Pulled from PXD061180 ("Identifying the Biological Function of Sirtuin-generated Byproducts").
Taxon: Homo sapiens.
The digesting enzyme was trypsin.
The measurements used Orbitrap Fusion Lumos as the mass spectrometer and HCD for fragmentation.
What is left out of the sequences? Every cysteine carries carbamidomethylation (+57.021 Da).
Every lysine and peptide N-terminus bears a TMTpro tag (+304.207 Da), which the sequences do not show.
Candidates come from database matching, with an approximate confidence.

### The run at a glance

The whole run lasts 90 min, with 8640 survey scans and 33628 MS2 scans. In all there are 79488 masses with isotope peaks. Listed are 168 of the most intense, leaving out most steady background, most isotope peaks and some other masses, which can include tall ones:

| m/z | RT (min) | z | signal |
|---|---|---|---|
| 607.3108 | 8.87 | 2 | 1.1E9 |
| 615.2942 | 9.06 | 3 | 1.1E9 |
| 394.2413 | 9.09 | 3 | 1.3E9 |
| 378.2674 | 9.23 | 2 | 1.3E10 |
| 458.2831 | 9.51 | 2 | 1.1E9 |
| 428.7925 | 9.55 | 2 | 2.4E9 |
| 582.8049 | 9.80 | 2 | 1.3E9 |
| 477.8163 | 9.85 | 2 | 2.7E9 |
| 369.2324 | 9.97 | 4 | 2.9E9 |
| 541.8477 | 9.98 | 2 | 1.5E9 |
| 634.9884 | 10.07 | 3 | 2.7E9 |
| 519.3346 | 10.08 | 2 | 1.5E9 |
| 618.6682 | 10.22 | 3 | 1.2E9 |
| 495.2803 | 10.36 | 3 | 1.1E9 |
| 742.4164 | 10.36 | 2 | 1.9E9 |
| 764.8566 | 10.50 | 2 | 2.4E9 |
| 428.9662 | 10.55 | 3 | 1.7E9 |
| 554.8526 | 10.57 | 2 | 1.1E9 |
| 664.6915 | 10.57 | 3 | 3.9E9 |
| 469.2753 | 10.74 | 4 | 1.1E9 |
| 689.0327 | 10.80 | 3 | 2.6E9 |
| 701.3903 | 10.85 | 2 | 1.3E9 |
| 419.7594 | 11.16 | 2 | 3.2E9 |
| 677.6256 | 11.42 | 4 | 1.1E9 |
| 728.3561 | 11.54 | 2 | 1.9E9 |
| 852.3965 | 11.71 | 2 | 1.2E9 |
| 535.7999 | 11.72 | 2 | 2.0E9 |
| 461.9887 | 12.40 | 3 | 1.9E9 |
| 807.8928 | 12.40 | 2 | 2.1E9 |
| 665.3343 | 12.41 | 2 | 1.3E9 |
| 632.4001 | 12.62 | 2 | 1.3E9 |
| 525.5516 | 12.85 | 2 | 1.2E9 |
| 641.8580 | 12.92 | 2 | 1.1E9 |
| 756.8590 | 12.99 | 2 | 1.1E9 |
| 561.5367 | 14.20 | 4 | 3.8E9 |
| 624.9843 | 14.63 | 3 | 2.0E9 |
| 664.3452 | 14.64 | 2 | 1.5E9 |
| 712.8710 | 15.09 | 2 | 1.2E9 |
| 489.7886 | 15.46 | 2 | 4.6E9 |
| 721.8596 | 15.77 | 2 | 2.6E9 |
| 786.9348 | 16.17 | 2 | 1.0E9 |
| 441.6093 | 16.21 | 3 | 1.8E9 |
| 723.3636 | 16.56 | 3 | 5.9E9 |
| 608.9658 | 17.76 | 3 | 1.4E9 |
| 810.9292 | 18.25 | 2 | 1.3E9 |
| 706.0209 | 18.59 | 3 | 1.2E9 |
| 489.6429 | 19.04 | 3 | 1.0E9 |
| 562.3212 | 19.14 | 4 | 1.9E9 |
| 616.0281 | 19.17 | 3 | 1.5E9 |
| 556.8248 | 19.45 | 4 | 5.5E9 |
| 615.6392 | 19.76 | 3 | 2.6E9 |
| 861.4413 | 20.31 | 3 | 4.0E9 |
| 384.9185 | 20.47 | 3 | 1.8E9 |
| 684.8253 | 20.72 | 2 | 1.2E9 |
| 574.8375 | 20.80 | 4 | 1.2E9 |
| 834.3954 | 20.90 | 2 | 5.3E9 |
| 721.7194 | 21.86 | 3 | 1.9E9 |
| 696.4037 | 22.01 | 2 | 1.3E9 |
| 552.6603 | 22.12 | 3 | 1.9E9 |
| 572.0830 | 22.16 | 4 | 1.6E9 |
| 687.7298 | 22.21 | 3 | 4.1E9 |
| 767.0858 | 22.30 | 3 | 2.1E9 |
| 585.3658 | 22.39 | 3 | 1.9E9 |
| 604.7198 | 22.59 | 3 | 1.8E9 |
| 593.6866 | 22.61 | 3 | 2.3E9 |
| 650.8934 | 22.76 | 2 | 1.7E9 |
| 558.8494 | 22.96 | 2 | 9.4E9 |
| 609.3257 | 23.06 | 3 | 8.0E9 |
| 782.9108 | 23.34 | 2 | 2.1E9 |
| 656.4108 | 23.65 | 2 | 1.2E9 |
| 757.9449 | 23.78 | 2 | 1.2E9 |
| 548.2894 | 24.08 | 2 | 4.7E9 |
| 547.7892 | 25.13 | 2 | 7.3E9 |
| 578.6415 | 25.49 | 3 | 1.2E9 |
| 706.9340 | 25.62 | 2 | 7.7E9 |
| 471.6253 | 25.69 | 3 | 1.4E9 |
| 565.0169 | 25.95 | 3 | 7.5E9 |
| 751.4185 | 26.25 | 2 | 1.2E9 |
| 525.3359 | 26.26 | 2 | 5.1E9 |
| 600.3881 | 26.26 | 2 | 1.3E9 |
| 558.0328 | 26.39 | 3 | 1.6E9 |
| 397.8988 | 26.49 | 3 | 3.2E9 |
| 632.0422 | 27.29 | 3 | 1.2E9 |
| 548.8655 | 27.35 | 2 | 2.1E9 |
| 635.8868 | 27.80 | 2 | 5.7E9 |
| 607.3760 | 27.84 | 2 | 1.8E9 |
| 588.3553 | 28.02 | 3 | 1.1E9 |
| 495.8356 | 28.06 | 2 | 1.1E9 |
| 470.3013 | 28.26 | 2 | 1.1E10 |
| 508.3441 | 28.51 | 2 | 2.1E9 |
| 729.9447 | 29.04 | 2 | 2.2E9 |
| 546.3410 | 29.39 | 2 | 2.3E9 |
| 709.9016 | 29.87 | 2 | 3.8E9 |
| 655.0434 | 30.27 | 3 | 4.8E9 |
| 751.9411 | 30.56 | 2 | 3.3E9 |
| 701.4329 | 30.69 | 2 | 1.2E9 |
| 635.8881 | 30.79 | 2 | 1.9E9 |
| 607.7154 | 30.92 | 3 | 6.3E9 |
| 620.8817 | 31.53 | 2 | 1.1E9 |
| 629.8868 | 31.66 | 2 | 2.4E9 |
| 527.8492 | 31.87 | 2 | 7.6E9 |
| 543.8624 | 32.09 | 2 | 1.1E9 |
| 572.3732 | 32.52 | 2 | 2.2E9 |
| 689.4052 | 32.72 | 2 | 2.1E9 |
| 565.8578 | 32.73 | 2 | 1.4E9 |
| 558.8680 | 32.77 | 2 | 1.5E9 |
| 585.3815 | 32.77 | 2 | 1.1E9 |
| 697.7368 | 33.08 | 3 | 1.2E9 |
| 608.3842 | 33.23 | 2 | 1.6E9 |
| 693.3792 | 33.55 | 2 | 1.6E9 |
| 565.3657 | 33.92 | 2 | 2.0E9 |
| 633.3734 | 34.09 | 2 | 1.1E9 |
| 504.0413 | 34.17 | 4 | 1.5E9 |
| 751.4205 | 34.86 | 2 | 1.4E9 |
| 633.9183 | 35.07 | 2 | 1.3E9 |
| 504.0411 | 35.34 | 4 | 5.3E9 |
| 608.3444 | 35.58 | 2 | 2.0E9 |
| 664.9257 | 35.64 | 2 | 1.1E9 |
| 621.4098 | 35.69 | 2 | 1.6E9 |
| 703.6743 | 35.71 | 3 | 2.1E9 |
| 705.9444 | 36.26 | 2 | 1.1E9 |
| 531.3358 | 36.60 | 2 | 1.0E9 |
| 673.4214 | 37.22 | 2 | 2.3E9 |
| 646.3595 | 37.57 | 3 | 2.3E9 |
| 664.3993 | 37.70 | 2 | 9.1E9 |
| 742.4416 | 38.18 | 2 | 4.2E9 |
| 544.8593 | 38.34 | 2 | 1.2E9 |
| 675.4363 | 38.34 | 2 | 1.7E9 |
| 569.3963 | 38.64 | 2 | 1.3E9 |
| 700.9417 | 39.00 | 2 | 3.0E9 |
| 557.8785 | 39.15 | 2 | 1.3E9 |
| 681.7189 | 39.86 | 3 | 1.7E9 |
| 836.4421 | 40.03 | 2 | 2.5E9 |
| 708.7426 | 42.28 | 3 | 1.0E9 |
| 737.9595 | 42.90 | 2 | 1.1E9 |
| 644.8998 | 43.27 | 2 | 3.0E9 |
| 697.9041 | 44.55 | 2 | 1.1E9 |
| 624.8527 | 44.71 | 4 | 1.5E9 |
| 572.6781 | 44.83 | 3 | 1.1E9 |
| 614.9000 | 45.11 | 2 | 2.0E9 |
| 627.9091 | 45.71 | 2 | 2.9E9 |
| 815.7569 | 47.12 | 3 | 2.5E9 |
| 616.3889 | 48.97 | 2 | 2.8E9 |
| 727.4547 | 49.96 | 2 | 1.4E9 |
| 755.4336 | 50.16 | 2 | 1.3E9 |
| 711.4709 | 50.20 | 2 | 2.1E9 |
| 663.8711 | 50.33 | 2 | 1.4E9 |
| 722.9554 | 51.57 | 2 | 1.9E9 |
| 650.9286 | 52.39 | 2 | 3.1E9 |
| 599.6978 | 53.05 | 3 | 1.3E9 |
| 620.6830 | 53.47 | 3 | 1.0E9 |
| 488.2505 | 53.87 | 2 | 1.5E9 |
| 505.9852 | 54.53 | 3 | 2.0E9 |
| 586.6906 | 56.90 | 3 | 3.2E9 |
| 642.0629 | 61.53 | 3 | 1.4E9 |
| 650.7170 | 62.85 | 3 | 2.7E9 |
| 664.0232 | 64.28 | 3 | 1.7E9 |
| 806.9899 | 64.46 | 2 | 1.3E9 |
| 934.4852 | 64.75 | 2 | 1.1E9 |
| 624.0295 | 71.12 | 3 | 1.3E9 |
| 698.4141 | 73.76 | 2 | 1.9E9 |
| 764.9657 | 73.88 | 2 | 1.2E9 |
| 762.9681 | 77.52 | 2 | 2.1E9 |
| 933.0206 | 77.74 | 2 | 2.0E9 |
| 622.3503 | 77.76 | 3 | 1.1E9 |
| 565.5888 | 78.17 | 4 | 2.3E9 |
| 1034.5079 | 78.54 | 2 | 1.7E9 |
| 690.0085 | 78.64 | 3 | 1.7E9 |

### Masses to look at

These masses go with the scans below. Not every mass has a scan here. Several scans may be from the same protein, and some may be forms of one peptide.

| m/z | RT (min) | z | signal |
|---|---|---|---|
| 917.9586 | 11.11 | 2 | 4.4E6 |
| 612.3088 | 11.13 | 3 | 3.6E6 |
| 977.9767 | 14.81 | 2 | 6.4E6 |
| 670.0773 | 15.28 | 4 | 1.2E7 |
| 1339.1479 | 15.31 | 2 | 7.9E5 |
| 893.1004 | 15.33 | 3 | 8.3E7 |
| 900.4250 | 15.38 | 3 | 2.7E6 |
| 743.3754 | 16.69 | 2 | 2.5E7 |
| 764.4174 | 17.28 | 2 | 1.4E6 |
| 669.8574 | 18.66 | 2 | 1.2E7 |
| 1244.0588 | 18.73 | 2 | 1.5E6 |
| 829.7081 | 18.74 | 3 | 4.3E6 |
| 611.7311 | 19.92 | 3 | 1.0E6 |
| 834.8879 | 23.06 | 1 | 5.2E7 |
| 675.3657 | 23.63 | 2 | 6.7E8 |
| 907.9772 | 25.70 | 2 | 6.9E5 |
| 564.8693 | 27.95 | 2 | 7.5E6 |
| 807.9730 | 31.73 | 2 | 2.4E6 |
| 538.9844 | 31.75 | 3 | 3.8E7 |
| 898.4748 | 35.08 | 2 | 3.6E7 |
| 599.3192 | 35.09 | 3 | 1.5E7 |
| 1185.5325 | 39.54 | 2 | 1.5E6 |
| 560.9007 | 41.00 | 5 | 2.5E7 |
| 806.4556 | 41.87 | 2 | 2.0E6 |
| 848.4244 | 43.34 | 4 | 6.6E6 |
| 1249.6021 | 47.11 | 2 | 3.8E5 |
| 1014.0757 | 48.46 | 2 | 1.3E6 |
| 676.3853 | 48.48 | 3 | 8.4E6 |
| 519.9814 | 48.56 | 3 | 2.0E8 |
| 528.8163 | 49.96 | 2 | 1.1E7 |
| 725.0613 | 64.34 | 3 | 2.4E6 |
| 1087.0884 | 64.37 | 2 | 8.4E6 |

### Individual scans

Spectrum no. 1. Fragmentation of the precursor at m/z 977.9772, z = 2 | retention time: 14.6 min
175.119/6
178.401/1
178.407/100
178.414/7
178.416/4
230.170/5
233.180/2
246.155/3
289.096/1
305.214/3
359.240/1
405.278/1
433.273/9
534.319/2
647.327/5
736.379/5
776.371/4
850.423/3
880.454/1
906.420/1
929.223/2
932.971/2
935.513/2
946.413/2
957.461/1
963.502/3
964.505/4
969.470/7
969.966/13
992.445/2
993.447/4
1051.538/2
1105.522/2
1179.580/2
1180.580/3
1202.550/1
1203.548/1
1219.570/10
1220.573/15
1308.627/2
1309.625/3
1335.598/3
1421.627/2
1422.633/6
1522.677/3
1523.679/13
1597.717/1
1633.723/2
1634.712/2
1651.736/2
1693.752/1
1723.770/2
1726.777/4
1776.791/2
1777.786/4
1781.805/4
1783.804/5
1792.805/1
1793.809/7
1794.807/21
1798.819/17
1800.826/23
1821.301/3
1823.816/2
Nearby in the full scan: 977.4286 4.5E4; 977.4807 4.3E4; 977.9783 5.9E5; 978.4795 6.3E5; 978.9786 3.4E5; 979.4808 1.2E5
Matched peaks: 175.119 is y(1), 246.155 is y(2), 305.214 is whole tag, 359.240 is y(3), 405.278 is a(1), 433.273 is b(1), 534.319 is b(2), 647.327 is y(5), 736.379 is b(4), 776.371 is y(6), 850.423 is b(5), 935.513 is a(6), 963.502 is b(6), 969.470 is precursor-NH3++, 969.966 is precursor-NH3++ iso1, 992.445 is y(8), 1105.522 is y(9), 1179.580 is b(8), 1180.580 is b(8) iso1, 1202.550 is y(10)-NH3, 1203.548 is y(10)-NH3 iso1, 1219.570 is y(10), 1220.573 is y(10) iso1, 1308.627 is b(9), 1421.627 is y(12), 1522.677 is y(13)
Peptide: QTSDNLSEECQLAR
Reliability: secure

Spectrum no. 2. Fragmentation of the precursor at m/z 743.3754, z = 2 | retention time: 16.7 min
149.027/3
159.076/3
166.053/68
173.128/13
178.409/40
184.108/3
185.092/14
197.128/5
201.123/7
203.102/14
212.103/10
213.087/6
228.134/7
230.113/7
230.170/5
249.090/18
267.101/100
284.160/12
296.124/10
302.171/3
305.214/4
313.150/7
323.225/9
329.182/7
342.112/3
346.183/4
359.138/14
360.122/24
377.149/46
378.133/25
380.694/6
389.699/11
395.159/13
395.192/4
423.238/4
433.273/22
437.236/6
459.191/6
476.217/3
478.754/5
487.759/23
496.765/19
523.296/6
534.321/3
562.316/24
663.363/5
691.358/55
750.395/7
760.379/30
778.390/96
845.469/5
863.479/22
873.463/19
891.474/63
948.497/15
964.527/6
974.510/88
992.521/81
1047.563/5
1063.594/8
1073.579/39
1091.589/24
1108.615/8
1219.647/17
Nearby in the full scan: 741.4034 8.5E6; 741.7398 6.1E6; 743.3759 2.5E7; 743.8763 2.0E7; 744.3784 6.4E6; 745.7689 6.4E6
Matched peaks: 166.053 is y(1), 173.128 is SI-CO internal, 201.123 is SI internal, 203.102 is y(2)-CH4SO, 212.103 is QT-H2O internal, 228.134 is VQ internal, 230.113 is QT internal, 249.090 is y(2)-H2O, 267.101 is y(2), 284.160 is SIT-H2O internal, 302.171 is SIT internal, 305.214 is whole tag, 329.182 is TVQ internal, 377.149 is y(3)-H2O, 378.133 is y(3)-NH3, 395.159 is y(3), 433.273 is b(1), 476.217 is y(4)-H2O, 534.321 is a(2), 562.316 is b(2), 663.363 is a(3), 691.358 is b(3), 750.395 is a(4), 760.379 is b(4)-H2O, 778.390 is b(4), 863.479 is a(5), 873.463 is b(5)-H2O, 891.474 is b(5), 964.527 is a(6), 974.510 is b(6)-H2O, 992.521 is b(6), 1063.594 is a(7), 1073.579 is b(7)-H2O, 1091.589 is b(7), 1219.647 is b(8)
Peptide: QEESITVQTM(+15.99)
Reliability: secure

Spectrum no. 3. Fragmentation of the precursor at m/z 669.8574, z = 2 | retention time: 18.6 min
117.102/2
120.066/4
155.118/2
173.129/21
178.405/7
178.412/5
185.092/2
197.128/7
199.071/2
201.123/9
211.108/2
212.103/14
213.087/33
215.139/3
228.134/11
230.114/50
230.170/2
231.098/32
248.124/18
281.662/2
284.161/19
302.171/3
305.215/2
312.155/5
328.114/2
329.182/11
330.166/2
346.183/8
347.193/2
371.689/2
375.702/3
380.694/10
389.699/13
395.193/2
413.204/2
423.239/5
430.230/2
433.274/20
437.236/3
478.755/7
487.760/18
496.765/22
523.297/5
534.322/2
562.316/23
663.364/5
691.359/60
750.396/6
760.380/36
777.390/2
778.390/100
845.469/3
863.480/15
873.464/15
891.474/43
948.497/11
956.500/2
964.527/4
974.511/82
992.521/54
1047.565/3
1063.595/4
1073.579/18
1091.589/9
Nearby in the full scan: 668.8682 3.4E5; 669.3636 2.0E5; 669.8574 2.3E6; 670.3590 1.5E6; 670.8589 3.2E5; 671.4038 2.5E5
Against scan 2, this peptide measures about 147.04 Da lighter. The peaks in common include scan 2's b(1), b(2), b(3), b(4), b(5), b(6) and b(7). Shifted by that mass: that scan's y(2) to 120.066 (y(1) here), y(3) to 248.124 (y(2) here).
Matched peaks: 120.066 is y(1), 173.129 is SI-CO internal, 197.128 is IT-H2O internal, 201.123 is SI internal, 215.139 is IT internal, 228.134 is VQ internal, 230.114 is y(2)-H2O, 231.098 is y(2)-NH3, 248.124 is y(2), 284.161 is SIT-H2O internal, 302.171 is SIT internal, 305.215 is whole tag, 329.182 is y(3)-H2O, 330.166 is y(3)-NH3, 347.193 is y(3), 430.230 is y(4)-H2O, 433.274 is b(1), 534.322 is a(2), 562.316 is b(2), 663.364 is a(3), 691.359 is b(3), 750.396 is a(4), 760.380 is b(4)-H2O, 778.390 is b(4), 863.480 is a(5), 873.464 is b(5)-H2O, 891.474 is b(5), 964.527 is a(6), 974.511 is b(6)-H2O, 992.521 is b(6), 1063.595 is a(7), 1073.579 is b(7)-H2O, 1091.589 is b(7)
Peptide: QEESITVQT
Reliability: secure

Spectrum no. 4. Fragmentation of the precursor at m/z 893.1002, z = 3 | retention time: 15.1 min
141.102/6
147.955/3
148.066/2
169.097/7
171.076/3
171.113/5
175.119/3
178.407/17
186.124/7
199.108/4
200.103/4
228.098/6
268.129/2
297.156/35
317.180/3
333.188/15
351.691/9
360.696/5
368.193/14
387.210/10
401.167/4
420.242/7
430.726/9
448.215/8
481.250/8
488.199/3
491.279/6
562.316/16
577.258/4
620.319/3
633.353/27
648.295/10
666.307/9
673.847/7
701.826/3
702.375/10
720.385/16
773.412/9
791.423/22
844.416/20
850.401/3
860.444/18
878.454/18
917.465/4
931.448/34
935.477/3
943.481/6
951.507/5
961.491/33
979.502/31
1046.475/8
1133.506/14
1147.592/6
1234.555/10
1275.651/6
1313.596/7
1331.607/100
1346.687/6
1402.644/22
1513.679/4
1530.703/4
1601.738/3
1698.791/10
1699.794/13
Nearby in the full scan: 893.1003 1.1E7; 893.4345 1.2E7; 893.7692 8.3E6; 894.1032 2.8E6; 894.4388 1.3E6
Matched peaks: 141.102 is PA-CO internal, 169.097 is PA internal, 171.113 is VA internal, 175.119 is y(1), 199.108 is TP internal, 200.103 is AQ internal, 297.156 is PAQ internal, 333.188 is y(3), 368.193 is PAQA internal, 401.167 is PTSD internal, 420.242 is b(1), 448.215 is y(4), 488.199 is PTSDS internal, 491.279 is b(2), 562.316 is b(3), 577.258 is y(5), 633.353 is b(4), 648.295 is y(6), 666.307 is y(13)++, 701.826 is y(14)++, 702.375 is b(5)-H2O, 720.385 is b(5), 773.412 is b(6)-H2O, 791.423 is b(6), 844.416 is y(8), 860.444 is b(7)-H2O, 878.454 is b(7), 931.448 is y(9), 951.507 is a(8), 961.491 is b(8)-H2O, 979.502 is b(8), 1046.475 is y(10), 1133.506 is y(11), 1147.592 is b(10), 1234.555 is y(12), 1275.651 is b(11), 1313.596 is y(13)-H2O, 1331.607 is y(13), 1346.687 is b(12), 1402.644 is y(14), 1513.679 is y(15)-NH3, 1530.703 is y(15), 1601.738 is y(16), 1698.791 is y(17), 1699.794 is y(17) iso1
Peptide: DAAASASTPAQAPTSDSPVAEDASR
Reliability: secure

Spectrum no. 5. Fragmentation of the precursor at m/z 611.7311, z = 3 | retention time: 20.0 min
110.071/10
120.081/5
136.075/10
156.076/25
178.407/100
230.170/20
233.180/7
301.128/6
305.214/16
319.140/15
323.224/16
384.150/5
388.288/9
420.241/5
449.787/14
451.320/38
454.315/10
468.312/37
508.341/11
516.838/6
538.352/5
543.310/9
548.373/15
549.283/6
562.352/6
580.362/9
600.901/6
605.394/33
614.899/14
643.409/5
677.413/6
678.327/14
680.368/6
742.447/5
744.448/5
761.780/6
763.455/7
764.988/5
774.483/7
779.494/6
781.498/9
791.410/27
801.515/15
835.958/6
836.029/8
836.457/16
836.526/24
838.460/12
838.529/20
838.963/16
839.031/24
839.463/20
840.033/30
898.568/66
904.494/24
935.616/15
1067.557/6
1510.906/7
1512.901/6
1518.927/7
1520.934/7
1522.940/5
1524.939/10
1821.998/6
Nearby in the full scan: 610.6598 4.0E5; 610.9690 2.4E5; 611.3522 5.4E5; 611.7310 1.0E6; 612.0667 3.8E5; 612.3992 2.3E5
Matched peaks: 305.214 is whole tag, 449.787 is y(6)++, 451.320 is y(1), 468.312 is b(3)++, 516.838 is b(4)++, 548.373 is y(2), 605.394 is y(3), 614.899 is b(6)++, 643.409 is b(7)++, 801.515 is y(5), 898.568 is y(6), 935.616 is b(3)
Peptide: PTKPPVGPK
Reliability: secure

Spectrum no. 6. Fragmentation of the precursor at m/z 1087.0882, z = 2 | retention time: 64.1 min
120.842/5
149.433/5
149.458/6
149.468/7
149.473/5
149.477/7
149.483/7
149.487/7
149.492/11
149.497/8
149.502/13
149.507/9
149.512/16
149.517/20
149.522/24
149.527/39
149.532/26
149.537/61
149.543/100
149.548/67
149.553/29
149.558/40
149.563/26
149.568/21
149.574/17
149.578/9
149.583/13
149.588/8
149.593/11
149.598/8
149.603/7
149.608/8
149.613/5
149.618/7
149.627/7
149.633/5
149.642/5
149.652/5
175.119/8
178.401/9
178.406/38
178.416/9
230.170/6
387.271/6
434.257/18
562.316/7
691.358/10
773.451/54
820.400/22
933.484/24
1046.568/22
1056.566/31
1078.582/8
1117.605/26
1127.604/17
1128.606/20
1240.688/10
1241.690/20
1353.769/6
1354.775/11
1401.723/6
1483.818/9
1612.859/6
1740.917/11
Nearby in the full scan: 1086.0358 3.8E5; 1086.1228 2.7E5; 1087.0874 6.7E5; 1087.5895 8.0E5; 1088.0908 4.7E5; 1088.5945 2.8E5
Matched peaks: 175.119 is y(1), 387.271 is y(3), 434.257 is b(1), 562.316 is b(2), 691.358 is b(3), 773.451 is y(7), 820.400 is b(4), 933.484 is b(5), 1046.568 is b(6), 1056.566 is y(10), 1078.582 is precursor-NH3++, 1117.605 is b(7), 1127.604 is y(11), 1128.606 is y(11) iso1, 1240.688 is y(12), 1353.769 is y(13)
Peptide: EQEELLAPADGTVELVR
Reliability: secure

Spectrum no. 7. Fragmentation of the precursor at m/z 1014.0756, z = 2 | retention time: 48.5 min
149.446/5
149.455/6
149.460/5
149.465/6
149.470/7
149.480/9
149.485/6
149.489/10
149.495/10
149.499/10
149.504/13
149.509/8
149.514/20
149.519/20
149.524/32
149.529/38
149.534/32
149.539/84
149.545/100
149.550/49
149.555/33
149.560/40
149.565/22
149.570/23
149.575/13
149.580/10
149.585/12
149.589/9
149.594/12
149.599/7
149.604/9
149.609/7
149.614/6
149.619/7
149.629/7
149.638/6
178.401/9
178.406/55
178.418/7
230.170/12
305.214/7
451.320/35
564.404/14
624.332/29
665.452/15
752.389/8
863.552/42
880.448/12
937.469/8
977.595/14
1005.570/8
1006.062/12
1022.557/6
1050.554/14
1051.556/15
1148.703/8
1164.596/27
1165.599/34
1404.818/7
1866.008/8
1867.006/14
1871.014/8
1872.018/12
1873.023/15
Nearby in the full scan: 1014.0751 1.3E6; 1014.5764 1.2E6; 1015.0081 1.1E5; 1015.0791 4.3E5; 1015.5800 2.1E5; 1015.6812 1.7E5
Matched peaks: 305.214 is whole tag, 451.320 is y(1), 564.404 is y(2), 624.332 is b(3), 665.452 is y(3), 752.389 is b(4), 863.552 is y(5), 880.448 is b(5), 937.469 is b(6), 977.595 is y(6), 1005.570 is precursor-NH3++, 1022.557 is a(7), 1050.554 is b(7), 1051.556 is b(7) iso1, 1164.596 is b(8), 1165.599 is b(8) iso1
Peptide: GFDQQGLNPTTLK
Reliability: secure

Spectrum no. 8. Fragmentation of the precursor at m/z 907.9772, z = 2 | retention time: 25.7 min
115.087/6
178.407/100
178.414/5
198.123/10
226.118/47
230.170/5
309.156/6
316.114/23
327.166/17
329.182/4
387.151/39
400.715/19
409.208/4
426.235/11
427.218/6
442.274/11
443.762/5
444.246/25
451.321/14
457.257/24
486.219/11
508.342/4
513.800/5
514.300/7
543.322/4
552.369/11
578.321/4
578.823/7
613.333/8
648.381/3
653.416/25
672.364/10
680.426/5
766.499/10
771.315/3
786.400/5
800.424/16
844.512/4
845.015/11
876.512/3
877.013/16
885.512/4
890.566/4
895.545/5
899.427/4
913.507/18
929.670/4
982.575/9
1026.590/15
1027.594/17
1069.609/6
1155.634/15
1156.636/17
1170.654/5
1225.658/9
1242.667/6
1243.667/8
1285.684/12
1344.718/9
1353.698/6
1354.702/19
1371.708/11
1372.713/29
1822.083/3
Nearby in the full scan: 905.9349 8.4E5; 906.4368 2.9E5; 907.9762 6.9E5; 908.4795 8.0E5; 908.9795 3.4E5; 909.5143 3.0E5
Matched peaks: 309.156 is PQT-H2O internal, 327.166 is PQT internal, 329.182 is y(3)-H2O, 426.235 is y(4)-H2O, 427.218 is y(4)-NH3, 442.274 is b(1), 444.246 is y(4), 513.800 is b(6)++, 514.300 is b(6)++ iso1, 543.322 is b(2), 578.321 is b(7)++, 672.364 is b(3), 800.424 is b(4), 885.512 is a(5), 913.507 is b(5), 1026.590 is b(6), 1027.594 is b(6) iso1, 1155.634 is b(7), 1156.636 is b(7) iso1, 1242.667 is b(8), 1243.667 is b(8) iso1, 1353.698 is b(9)-H2O, 1371.708 is b(9)
Peptide: HTEQLLESEPQTV
Reliability: secure

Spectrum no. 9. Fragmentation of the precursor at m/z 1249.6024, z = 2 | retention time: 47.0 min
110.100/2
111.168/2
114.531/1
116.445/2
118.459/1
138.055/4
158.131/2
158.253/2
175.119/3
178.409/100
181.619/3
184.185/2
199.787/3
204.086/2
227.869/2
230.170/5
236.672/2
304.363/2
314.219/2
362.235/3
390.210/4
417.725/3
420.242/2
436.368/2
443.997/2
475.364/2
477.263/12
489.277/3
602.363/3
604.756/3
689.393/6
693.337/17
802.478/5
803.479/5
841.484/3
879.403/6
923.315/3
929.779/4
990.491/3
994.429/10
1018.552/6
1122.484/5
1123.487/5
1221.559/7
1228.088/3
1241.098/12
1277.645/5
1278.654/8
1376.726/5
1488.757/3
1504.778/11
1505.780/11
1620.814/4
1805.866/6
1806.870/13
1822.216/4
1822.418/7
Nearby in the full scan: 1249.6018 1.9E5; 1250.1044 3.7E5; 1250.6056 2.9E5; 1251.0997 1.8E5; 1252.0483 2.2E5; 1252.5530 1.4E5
Matched peaks: 175.119 is y(1), 362.235 is b(1), 390.210 is y(3), 477.263 is b(2), 489.277 is y(4), 602.363 is y(5), 689.393 is y(6), 693.337 is b(4), 802.478 is y(7), 879.403 is b(6), 994.429 is b(7), 1018.552 is y(9), 1122.484 is b(8), 1123.487 is b(8) iso1, 1221.559 is b(9), 1241.098 is precursor-NH3++, 1277.645 is y(11), 1376.726 is y(12), 1504.778 is y(13), 1505.780 is y(13) iso1, 1805.866 is y(16), 1806.870 is y(16) iso1
Peptide: GDTDGEDQVCVSEISIVTNR
Reliability: secure

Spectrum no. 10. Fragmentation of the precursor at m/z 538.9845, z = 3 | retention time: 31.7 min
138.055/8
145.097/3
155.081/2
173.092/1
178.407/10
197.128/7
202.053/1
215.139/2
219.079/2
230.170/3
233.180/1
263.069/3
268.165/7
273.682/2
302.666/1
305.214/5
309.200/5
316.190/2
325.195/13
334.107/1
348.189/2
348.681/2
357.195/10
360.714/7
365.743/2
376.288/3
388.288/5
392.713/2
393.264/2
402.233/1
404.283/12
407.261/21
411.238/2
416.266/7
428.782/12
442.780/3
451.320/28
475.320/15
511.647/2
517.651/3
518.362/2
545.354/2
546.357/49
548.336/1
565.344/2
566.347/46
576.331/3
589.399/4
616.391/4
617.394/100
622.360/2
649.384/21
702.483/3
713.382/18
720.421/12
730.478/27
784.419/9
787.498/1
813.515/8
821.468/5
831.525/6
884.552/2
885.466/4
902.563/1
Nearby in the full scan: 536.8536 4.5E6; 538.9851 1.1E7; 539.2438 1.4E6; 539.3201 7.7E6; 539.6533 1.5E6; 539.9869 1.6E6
Matched peaks: 145.097 is TA-CO internal, 155.081 is TA-H2O internal, 173.092 is TA internal, 197.128 is LT-H2O internal, 215.139 is LT internal, 219.079 is AM(+15.99) internal, 263.069 is M(+15.99)D internal, 305.214 is whole tag, 325.195 is y(3)-CH4SO++, 334.107 is AM(+15.99)D internal, 348.189 is y(3)-H2O++, 348.681 is y(3)-NH3++, 357.195 is y(3)++, 360.714 is y(4)-CH4SO++, 376.288 is a(1), 392.713 is y(4)++, 404.283 is b(1), 451.320 is y(1), 475.320 is b(2), 517.651 is precursor-CH4SO+++, 518.362 is a(3), 546.357 is b(3), 548.336 is y(2)-H2O, 566.347 is y(2), 589.399 is a(4), 617.394 is b(4), 649.384 is y(3)-CH4SO, 702.483 is a(5), 713.382 is y(3), 720.421 is y(4)-CH4SO, 730.478 is b(5), 784.419 is y(4), 813.515 is b(6)-H2O, 821.468 is y(5)-CH4SO, 831.525 is b(6), 884.552 is b(7)-H2O, 885.466 is y(5), 902.563 is b(7)
Peptide: VAAALTAM(+15.99)DK
Reliability: secure

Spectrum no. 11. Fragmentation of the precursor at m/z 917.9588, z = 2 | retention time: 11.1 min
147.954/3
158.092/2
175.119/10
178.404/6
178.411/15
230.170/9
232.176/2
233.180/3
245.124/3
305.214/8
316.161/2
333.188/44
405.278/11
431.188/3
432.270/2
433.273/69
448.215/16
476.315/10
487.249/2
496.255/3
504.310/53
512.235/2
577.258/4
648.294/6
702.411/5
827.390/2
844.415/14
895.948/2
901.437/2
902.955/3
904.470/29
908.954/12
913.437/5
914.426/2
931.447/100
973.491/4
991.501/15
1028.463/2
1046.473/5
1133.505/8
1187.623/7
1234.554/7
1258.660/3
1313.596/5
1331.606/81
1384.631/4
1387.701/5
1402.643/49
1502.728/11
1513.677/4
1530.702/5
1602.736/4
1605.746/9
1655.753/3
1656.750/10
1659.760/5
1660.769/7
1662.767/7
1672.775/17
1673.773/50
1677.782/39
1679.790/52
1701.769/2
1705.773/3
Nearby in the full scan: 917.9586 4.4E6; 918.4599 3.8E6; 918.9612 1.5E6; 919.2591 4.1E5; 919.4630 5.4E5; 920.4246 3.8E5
Relative to scan 4, this peptide measures about 842.38 Da lighter. The peaks in common include that scan's y(6), y(8), y(9), y(10), y(11), y(12), y(13) and y(14). Shifted by that mass: that scan's b(11) to 433.273 (b(1) here), b(12) to 504.310 (b(2) here).
Matched peaks: 158.092 is y(1)-NH3, 175.119 is y(1), 245.124 is y(2)-NH3, 305.214 is whole tag, 316.161 is y(3)-NH3, 333.188 is y(3), 405.278 is a(1), 431.188 is y(4)-NH3, 433.273 is b(1), 448.215 is y(4), 476.315 is a(2), 504.310 is b(2), 512.235 is PVAED internal, 577.258 is y(5), 648.294 is y(6), 702.411 is b(4), 827.390 is y(8)-NH3, 844.415 is y(8), 904.470 is b(6), 908.954 is precursor-H2O++, 913.437 is y(9)-H2O, 914.426 is y(9)-NH3, 931.447 is y(9), 973.491 is b(7)-H2O, 991.501 is b(7), 1028.463 is y(10)-H2O, 1046.473 is y(10), 1133.505 is y(11), 1187.623 is b(9), 1234.554 is y(12), 1258.660 is b(10), 1313.596 is y(13)-H2O, 1331.606 is y(13), 1384.631 is y(14)-H2O, 1387.701 is b(11), 1402.643 is y(14), 1502.728 is b(12)
Peptide: QAPTSDSPVAEDASR
Reliability: secure

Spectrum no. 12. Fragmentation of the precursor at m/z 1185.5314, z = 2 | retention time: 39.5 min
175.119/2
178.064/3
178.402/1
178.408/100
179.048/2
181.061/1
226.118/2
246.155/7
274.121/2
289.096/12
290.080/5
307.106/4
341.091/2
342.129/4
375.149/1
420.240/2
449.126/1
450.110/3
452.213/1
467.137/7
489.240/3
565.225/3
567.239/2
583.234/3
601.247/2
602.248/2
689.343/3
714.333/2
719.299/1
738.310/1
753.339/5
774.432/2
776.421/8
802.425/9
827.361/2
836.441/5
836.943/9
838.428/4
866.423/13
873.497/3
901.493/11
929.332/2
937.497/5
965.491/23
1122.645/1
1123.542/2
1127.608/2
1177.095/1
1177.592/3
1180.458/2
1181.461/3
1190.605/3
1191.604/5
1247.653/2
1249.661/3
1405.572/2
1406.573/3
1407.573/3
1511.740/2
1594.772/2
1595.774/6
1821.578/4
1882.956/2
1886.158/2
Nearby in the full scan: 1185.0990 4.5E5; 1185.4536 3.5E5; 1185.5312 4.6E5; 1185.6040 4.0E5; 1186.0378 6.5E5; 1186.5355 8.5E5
Matched peaks: 179.048 is y(1), 289.096 is y(2)-H2O, 290.080 is y(2)-NH3, 307.106 is y(2), 342.129 is PED internal, 375.149 is DSTA internal, 420.240 is b(1), 449.126 is y(3)-H2O, 450.110 is y(3)-NH3, 452.213 is PQPE internal, 467.137 is y(3), 489.240 is M(+15.99)ELV internal, 567.239 is PQPED internal, 601.247 is PEDSTA internal, 689.343 is b(4)-CH4SO, 753.339 is b(4), 802.425 is b(5)-CH4SO, 838.428 is a(5), 866.423 is b(5), 901.493 is b(6)-CH4SO, 937.497 is a(6), 965.491 is b(6), 1180.458 is y(10), 1190.605 is b(8), 1405.572 is y(12), 1406.573 is y(12) iso1, 1407.573 is y(12) iso2
Peptide: DGM(+15.99)ELVPQPEDSTAICQC
Reliability: probable

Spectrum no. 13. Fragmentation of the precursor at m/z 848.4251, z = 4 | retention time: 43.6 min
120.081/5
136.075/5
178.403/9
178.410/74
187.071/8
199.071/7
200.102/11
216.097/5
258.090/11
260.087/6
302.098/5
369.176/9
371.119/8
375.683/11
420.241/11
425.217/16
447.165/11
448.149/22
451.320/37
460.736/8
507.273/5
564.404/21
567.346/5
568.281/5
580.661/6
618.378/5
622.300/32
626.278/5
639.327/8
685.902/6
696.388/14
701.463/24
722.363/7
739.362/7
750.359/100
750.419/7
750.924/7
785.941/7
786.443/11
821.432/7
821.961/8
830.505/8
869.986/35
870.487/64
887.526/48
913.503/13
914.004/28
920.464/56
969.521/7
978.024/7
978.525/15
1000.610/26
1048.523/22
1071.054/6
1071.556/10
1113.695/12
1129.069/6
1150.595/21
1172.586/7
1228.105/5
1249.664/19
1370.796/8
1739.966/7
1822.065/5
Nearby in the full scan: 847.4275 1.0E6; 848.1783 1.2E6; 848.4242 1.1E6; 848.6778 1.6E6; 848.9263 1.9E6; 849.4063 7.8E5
Matched peaks: 187.071 is GE internal, 200.102 is AQ internal, 216.097 is QS internal, 260.087 is SDG internal, 302.098 is DGE internal, 369.176 is PAAE internal, 420.241 is b(1), 451.320 is y(1), 507.273 is b(2), 564.404 is y(2), 622.300 is b(3), 626.278 is PAAEEQ internal, 685.902 is y(9)++, 701.463 is y(3), 722.363 is a(4), 750.359 is b(4), 750.419 is y(10)++, 750.924 is y(10)++ iso1, 785.941 is y(11)++, 786.443 is y(11)++ iso1, 830.505 is y(4), 869.986 is y(13)++, 870.487 is y(13)++ iso1, 887.526 is y(5), 913.503 is y(14)++, 914.004 is y(14)++ iso1, 920.464 is b(6), 978.024 is y(15)++, 978.525 is y(15)++ iso1, 1000.610 is y(6), 1048.523 is b(7), 1071.054 is y(17)++, 1071.556 is y(17)++ iso1, 1113.695 is y(7), 1370.796 is y(9)
Peptide: DSDQVAQSDGEESPAAEEQLLGEHIK
Reliability: secure

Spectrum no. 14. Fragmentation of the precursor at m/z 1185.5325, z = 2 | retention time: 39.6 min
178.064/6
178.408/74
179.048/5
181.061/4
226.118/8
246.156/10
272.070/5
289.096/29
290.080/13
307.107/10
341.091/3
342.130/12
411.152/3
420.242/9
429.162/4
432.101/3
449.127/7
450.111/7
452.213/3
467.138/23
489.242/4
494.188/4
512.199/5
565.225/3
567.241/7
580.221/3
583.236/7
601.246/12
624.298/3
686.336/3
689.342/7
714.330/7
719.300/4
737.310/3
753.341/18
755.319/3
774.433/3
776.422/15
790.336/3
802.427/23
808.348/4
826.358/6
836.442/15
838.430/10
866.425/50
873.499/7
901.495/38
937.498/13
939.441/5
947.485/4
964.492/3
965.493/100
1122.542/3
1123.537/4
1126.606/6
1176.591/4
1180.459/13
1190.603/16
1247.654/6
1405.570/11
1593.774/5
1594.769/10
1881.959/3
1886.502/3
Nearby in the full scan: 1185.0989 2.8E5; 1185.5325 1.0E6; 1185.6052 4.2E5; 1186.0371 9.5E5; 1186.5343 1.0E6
Same precursor as scan 12 and at about the same time. Shared peaks include that scan's b(5), b(6), b(8), y(1), y(2), y(3), y(10) and y(12).
Matched peaks: 179.048 is y(1), 226.118 is PQ internal, 289.096 is y(2)-H2O, 290.080 is y(2)-NH3, 307.107 is y(2), 342.130 is PED internal, 420.242 is b(1), 429.162 is PEDS internal, 449.127 is y(3)-H2O, 450.111 is y(3)-NH3, 452.213 is PQPE internal, 467.138 is y(3), 567.241 is PQPED internal, 580.221 is y(4), 601.246 is PEDSTA internal, 624.298 is b(3), 689.342 is b(4)-CH4SO, 753.341 is b(4), 802.427 is b(5)-CH4SO, 838.430 is a(5), 866.425 is b(5), 901.495 is b(6)-CH4SO, 937.498 is a(6), 947.485 is b(6)-H2O, 965.493 is b(6), 1126.606 is b(8)-CH4SO, 1180.459 is y(10), 1190.603 is b(8), 1405.570 is y(12)
Peptide: DGM(+15.99)ELVPQPEDSTAICQC
Reliability: secure

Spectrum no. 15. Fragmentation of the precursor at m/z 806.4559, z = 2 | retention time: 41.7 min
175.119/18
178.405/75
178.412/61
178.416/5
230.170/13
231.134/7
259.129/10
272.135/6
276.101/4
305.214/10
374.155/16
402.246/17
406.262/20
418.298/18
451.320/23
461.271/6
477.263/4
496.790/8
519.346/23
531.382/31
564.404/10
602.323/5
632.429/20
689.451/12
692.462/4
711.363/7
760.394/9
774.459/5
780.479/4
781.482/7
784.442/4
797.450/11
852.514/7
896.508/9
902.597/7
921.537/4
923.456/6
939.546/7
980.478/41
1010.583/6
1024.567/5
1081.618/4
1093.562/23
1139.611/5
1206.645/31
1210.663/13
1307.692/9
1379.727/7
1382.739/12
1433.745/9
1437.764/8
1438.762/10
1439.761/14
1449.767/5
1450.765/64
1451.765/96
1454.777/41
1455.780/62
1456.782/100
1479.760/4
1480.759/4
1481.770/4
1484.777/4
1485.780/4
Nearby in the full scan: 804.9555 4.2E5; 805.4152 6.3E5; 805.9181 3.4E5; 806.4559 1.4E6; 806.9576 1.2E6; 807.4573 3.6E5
Matched peaks: 175.119 is y(1), 272.135 is y(2)-NH3, 305.214 is whole tag, 402.246 is y(3), 406.262 is b(1), 519.346 is b(2), 602.323 is y(5), 632.429 is b(3), 689.451 is b(4), 760.394 is y(7), 797.450 is precursor-H2O++, 852.514 is b(5), 921.537 is b(6)-H2O, 923.456 is y(8), 939.546 is b(6), 980.478 is y(9), 1010.583 is b(7), 1081.618 is b(8), 1093.562 is y(10), 1206.645 is y(11), 1210.663 is b(9)
Peptide: TLIGYSAAELNR
Reliability: secure

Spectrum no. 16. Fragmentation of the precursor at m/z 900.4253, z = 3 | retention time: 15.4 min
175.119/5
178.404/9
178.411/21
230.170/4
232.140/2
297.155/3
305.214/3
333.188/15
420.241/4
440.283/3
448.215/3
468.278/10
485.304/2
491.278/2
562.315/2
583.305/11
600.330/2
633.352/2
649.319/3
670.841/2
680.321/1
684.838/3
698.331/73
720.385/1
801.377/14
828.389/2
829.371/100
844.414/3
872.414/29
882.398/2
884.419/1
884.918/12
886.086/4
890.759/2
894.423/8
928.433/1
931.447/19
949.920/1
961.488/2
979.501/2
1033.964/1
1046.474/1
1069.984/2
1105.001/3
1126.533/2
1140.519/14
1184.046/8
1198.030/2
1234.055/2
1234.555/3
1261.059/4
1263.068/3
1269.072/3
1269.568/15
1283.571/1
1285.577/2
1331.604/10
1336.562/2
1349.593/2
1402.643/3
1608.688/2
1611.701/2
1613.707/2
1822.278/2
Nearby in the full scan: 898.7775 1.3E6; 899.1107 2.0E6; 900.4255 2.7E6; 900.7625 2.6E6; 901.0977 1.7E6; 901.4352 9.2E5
Matched peaks: -
Peptide: unknown

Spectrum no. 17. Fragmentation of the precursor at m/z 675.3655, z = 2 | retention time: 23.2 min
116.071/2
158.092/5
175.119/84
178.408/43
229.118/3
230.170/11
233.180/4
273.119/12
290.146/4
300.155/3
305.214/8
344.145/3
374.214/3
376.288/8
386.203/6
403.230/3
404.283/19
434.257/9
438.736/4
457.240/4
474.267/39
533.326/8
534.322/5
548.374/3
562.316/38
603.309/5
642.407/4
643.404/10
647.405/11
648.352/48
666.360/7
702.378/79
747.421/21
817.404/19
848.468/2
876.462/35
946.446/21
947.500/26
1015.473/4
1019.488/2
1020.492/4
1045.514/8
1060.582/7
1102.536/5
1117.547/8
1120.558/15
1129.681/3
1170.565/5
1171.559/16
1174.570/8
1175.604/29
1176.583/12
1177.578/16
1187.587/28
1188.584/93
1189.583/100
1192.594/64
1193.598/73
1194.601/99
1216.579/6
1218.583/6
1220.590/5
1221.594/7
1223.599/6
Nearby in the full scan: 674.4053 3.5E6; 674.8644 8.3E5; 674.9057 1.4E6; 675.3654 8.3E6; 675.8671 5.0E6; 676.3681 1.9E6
Matched peaks: 158.092 is y(1)-NH3, 175.119 is y(1), 273.119 is y(2)-NH3, 290.146 is y(2), 300.155 is VEA internal, 305.214 is whole tag, 344.145 is EDV internal, 376.288 is a(1), 386.203 is y(3)-NH3, 403.230 is y(3), 404.283 is b(1), 457.240 is y(4)-NH3, 474.267 is y(4), 533.326 is b(2), 603.309 is y(5), 648.352 is b(3), 666.360 is precursor-H2O++, 702.378 is y(6), 747.421 is b(4), 817.404 is y(7), 848.468 is a(5), 876.462 is b(5), 946.446 is y(8), 947.500 is b(6), 1060.582 is b(7), 1175.604 is b(8)
Peptide: VEDVEALDR
Reliability: secure

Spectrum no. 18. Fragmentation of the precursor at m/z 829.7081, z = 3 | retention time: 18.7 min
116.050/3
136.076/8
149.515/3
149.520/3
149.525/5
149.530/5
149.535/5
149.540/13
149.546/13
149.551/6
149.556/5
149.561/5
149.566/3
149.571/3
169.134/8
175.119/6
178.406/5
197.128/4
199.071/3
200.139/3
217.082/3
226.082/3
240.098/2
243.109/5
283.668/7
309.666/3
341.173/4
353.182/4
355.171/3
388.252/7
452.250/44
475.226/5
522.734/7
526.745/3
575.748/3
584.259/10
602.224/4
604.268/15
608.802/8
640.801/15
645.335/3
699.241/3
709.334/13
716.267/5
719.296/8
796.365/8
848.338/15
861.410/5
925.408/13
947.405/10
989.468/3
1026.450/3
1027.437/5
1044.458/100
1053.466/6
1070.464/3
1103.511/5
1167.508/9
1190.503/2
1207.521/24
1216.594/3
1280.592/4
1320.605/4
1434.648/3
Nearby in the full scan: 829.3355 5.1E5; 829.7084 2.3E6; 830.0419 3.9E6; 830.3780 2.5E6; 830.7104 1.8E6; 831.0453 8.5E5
Matched peaks: 136.076 is Imm-Y, 169.134 is PV-CO internal, 175.119 is y(1), 197.128 is PV internal, 199.071 is SE-H2O internal, 217.082 is SE internal, 243.109 is QN internal, 452.250 is b(1), 475.226 is y(4), 522.734 is y(9)++, 602.224 is PCSEQ internal, 604.268 is y(5), 645.335 is b(3)-CH4SO, 709.334 is b(3), 716.267 is PCSEQN internal, 719.296 is y(6), 796.365 is b(4), 848.338 is y(7), 861.410 is b(5)-CH4SO, 925.408 is b(5), 947.405 is y(8), 989.468 is b(6)-CH4SO, 1026.450 is y(9)-H2O, 1027.437 is y(9)-NH3, 1044.458 is y(9), 1053.466 is b(6), 1103.511 is b(7)-CH4SO, 1167.508 is b(7), 1190.503 is y(10)-NH3, 1207.521 is y(10), 1216.594 is b(8)-CH4SO, 1280.592 is b(8), 1320.605 is y(11), 1434.648 is y(12)
Peptide: M(+15.99)PCSEQNLYPVEDENGER
Reliability: secure

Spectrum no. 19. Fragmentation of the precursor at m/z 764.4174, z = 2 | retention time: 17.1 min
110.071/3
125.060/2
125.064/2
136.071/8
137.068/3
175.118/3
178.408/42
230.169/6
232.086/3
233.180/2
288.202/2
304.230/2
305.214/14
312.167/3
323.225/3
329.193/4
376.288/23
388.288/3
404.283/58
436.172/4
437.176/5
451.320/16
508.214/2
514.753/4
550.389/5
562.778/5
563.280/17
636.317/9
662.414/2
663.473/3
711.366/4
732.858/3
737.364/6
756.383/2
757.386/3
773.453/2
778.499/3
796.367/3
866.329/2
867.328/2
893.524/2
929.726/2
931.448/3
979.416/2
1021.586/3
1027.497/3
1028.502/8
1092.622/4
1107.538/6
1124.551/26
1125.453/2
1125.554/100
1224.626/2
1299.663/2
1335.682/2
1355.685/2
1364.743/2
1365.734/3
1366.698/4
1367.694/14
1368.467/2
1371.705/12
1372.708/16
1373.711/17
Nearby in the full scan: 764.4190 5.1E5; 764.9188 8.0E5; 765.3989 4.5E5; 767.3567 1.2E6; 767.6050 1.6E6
Matched peaks: 175.118 is y(1), 305.214 is whole tag, 312.167 is y(3)-NH3, 329.193 is y(3), 376.288 is a(1), 404.283 is b(1), 562.778 is y(11)++, 756.383 is y(7), 1027.497 is y(10), 1124.551 is y(11)
Peptide: VPPSSPACVPGR
Reliability: favoured

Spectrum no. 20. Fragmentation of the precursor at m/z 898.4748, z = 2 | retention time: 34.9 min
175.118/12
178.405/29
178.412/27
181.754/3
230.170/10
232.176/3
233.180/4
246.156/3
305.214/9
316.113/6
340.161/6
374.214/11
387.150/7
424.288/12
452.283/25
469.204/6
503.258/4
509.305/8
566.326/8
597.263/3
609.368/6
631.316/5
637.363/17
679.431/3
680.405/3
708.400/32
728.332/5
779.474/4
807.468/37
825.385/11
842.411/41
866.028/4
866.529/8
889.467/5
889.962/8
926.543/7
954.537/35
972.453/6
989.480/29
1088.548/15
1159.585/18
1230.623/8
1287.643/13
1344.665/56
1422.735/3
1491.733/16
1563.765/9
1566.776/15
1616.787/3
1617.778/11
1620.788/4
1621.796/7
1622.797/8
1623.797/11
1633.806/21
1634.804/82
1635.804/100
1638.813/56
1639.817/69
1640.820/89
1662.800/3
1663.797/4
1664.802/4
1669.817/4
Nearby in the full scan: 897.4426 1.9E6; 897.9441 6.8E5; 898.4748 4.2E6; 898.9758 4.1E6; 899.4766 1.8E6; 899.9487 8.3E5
Matched peaks: 175.118 is y(1), 246.156 is y(2), 305.214 is whole tag, 340.161 is PNQ internal, 374.214 is y(3), 424.288 is a(1), 452.283 is b(1), 469.204 is PNQE internal, 503.258 is y(4), 509.305 is b(2), 566.326 is b(3), 597.263 is PNQEQ internal, 609.368 is a(4), 631.316 is y(5), 637.363 is b(4), 680.405 is a(5), 708.400 is b(5), 728.332 is y(6)-NH3, 779.474 is a(6), 807.468 is b(6), 825.385 is y(7)-NH3, 842.411 is y(7), 889.467 is precursor-H2O++, 889.962 is precursor-NH3++, 926.543 is a(7), 954.537 is b(7), 972.453 is y(8)-NH3, 989.480 is y(8), 1088.548 is y(9), 1159.585 is y(10), 1230.623 is y(11), 1287.643 is y(12), 1344.665 is y(13), 1422.735 is b(11)
Peptide: FGGAAVFPNQEQAR
Reliability: secure

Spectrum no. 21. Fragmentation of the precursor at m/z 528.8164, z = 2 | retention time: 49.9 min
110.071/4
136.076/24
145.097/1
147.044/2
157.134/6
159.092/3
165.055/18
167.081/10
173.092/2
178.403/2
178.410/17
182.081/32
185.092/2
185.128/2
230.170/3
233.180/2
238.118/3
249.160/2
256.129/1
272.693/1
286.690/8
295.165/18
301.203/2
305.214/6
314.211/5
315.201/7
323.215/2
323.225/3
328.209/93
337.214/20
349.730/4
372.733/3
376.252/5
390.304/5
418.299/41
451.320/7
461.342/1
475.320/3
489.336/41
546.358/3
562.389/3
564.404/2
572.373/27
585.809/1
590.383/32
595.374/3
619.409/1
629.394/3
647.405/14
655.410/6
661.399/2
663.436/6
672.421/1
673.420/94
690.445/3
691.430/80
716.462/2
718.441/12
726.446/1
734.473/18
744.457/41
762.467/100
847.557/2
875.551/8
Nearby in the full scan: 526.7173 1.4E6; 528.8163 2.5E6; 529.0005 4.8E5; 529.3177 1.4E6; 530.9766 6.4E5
Matched peaks: 136.076 is Imm-Y, 145.097 is AT-CO internal, 157.134 is AL-CO internal, 173.092 is AT internal, 182.081 is y(1), 185.128 is AL internal, 295.165 is y(2), 305.214 is whole tag, 390.304 is a(1), 418.299 is b(1), 461.342 is a(2), 489.336 is b(2), 562.389 is a(3), 572.373 is b(3)-H2O, 590.383 is b(3), 663.436 is a(4), 673.420 is b(4)-H2O, 691.430 is b(4), 734.473 is a(5), 744.457 is b(5)-H2O, 762.467 is b(5), 847.557 is a(6), 875.551 is b(6)
Peptide: LATTALY
Reliability: secure

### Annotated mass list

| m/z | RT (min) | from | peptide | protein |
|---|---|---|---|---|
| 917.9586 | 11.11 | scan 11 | QAPTSDSPVAEDASR | GFER |
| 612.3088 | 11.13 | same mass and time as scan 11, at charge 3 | QAPTSDSPVAEDASR | GFER |
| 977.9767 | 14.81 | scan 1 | QTSDNLSEECQLAR | AFTPH |
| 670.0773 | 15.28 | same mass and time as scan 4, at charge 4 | DAAASASTPAQAPTSDSPVAEDASR | GFER |
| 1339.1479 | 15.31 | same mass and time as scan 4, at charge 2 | DAAASASTPAQAPTSDSPVAEDASR | GFER |
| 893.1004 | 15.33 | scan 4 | DAAASASTPAQAPTSDSPVAEDASR | GFER |
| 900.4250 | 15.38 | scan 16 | unknown | - |
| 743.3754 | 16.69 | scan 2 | QEESITVQTM(+15.99) | SCRN1 |
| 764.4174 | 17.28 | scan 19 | VPPSSPACVPGR (uncertain) | PARG, if the peptide is right |
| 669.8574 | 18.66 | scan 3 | QEESITVQT | SCRN1 |
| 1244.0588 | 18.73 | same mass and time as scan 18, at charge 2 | M(+15.99)PCSEQNLYPVEDENGER | PARG |
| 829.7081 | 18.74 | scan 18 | M(+15.99)PCSEQNLYPVEDENGER | PARG |
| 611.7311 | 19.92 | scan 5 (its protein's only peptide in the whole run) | PTKPPVGPK | EAF1 (rests on one peptide) |
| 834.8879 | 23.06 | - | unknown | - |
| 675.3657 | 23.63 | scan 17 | VEDVEALDR | PYGB |
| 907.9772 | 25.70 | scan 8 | HTEQLLESEPQTV | PARG |
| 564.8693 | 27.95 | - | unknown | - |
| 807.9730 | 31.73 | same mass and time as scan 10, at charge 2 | VAAALTAM(+15.99)DK | TYMP |
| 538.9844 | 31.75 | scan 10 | VAAALTAM(+15.99)DK | TYMP |
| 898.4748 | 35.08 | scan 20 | FGGAAVFPNQEQAR | TYMP |
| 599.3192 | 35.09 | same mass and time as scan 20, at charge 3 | FGGAAVFPNQEQAR | TYMP |
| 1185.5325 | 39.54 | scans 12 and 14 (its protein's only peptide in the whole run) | DGM(+15.99)ELVPQPEDSTAICQC | POGLUT3 (rests on one peptide) |
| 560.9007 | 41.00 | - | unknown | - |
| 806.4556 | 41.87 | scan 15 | TLIGYSAAELNR | GABPA |
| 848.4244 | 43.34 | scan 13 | DSDQVAQSDGEESPAAEEQLLGEHIK | SEC31A |
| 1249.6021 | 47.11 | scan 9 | GDTDGEDQVCVSEISIVTNR | AFTPH |
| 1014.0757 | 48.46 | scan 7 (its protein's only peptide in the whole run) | GFDQQGLNPTTLK | NCOA6 (rests on one peptide) |
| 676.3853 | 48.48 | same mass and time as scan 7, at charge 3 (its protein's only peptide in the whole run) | GFDQQGLNPTTLK | NCOA6 (rests on one peptide) |
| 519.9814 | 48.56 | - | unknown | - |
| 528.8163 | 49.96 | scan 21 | LATTALY | HMOX2 |
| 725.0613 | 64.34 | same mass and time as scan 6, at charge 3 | EQEELLAPADGTVELVR | TYMP |
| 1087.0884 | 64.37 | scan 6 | EQEELLAPADGTVELVR | TYMP |

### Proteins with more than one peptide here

- Scans 1 and 9: 2 peptides of Aftiphilin (AFTPH, Q6ULP2). These scans cover residues 289-308 and 502-515 of its 936 residues.
- Scans 2 and 3: 2 peptides of Secernin-1 (SCRN1, Q12765). These scans cover residues 245-254 of its 414 residues.
- Scans 4 and 11: 2 peptides of FAD-linked sulfhydryl oxidase ALR (GFER, P55789). These scans cover residues 43-67 of its 205 residues.
- Scans 6, 10 and 20: 3 peptides of Thymidine phosphorylase (TYMP, P19971). These scans cover residues 236-249, 266-275 and 377-393 of its 482 residues.
- Scans 8 and 18: 2 peptides of Poly(ADP-ribose) glycohydrolase (PARG, Q86W56). These scans cover residues 163-175 and 513-530 of its 976 residues. Scan 19 may belong here too.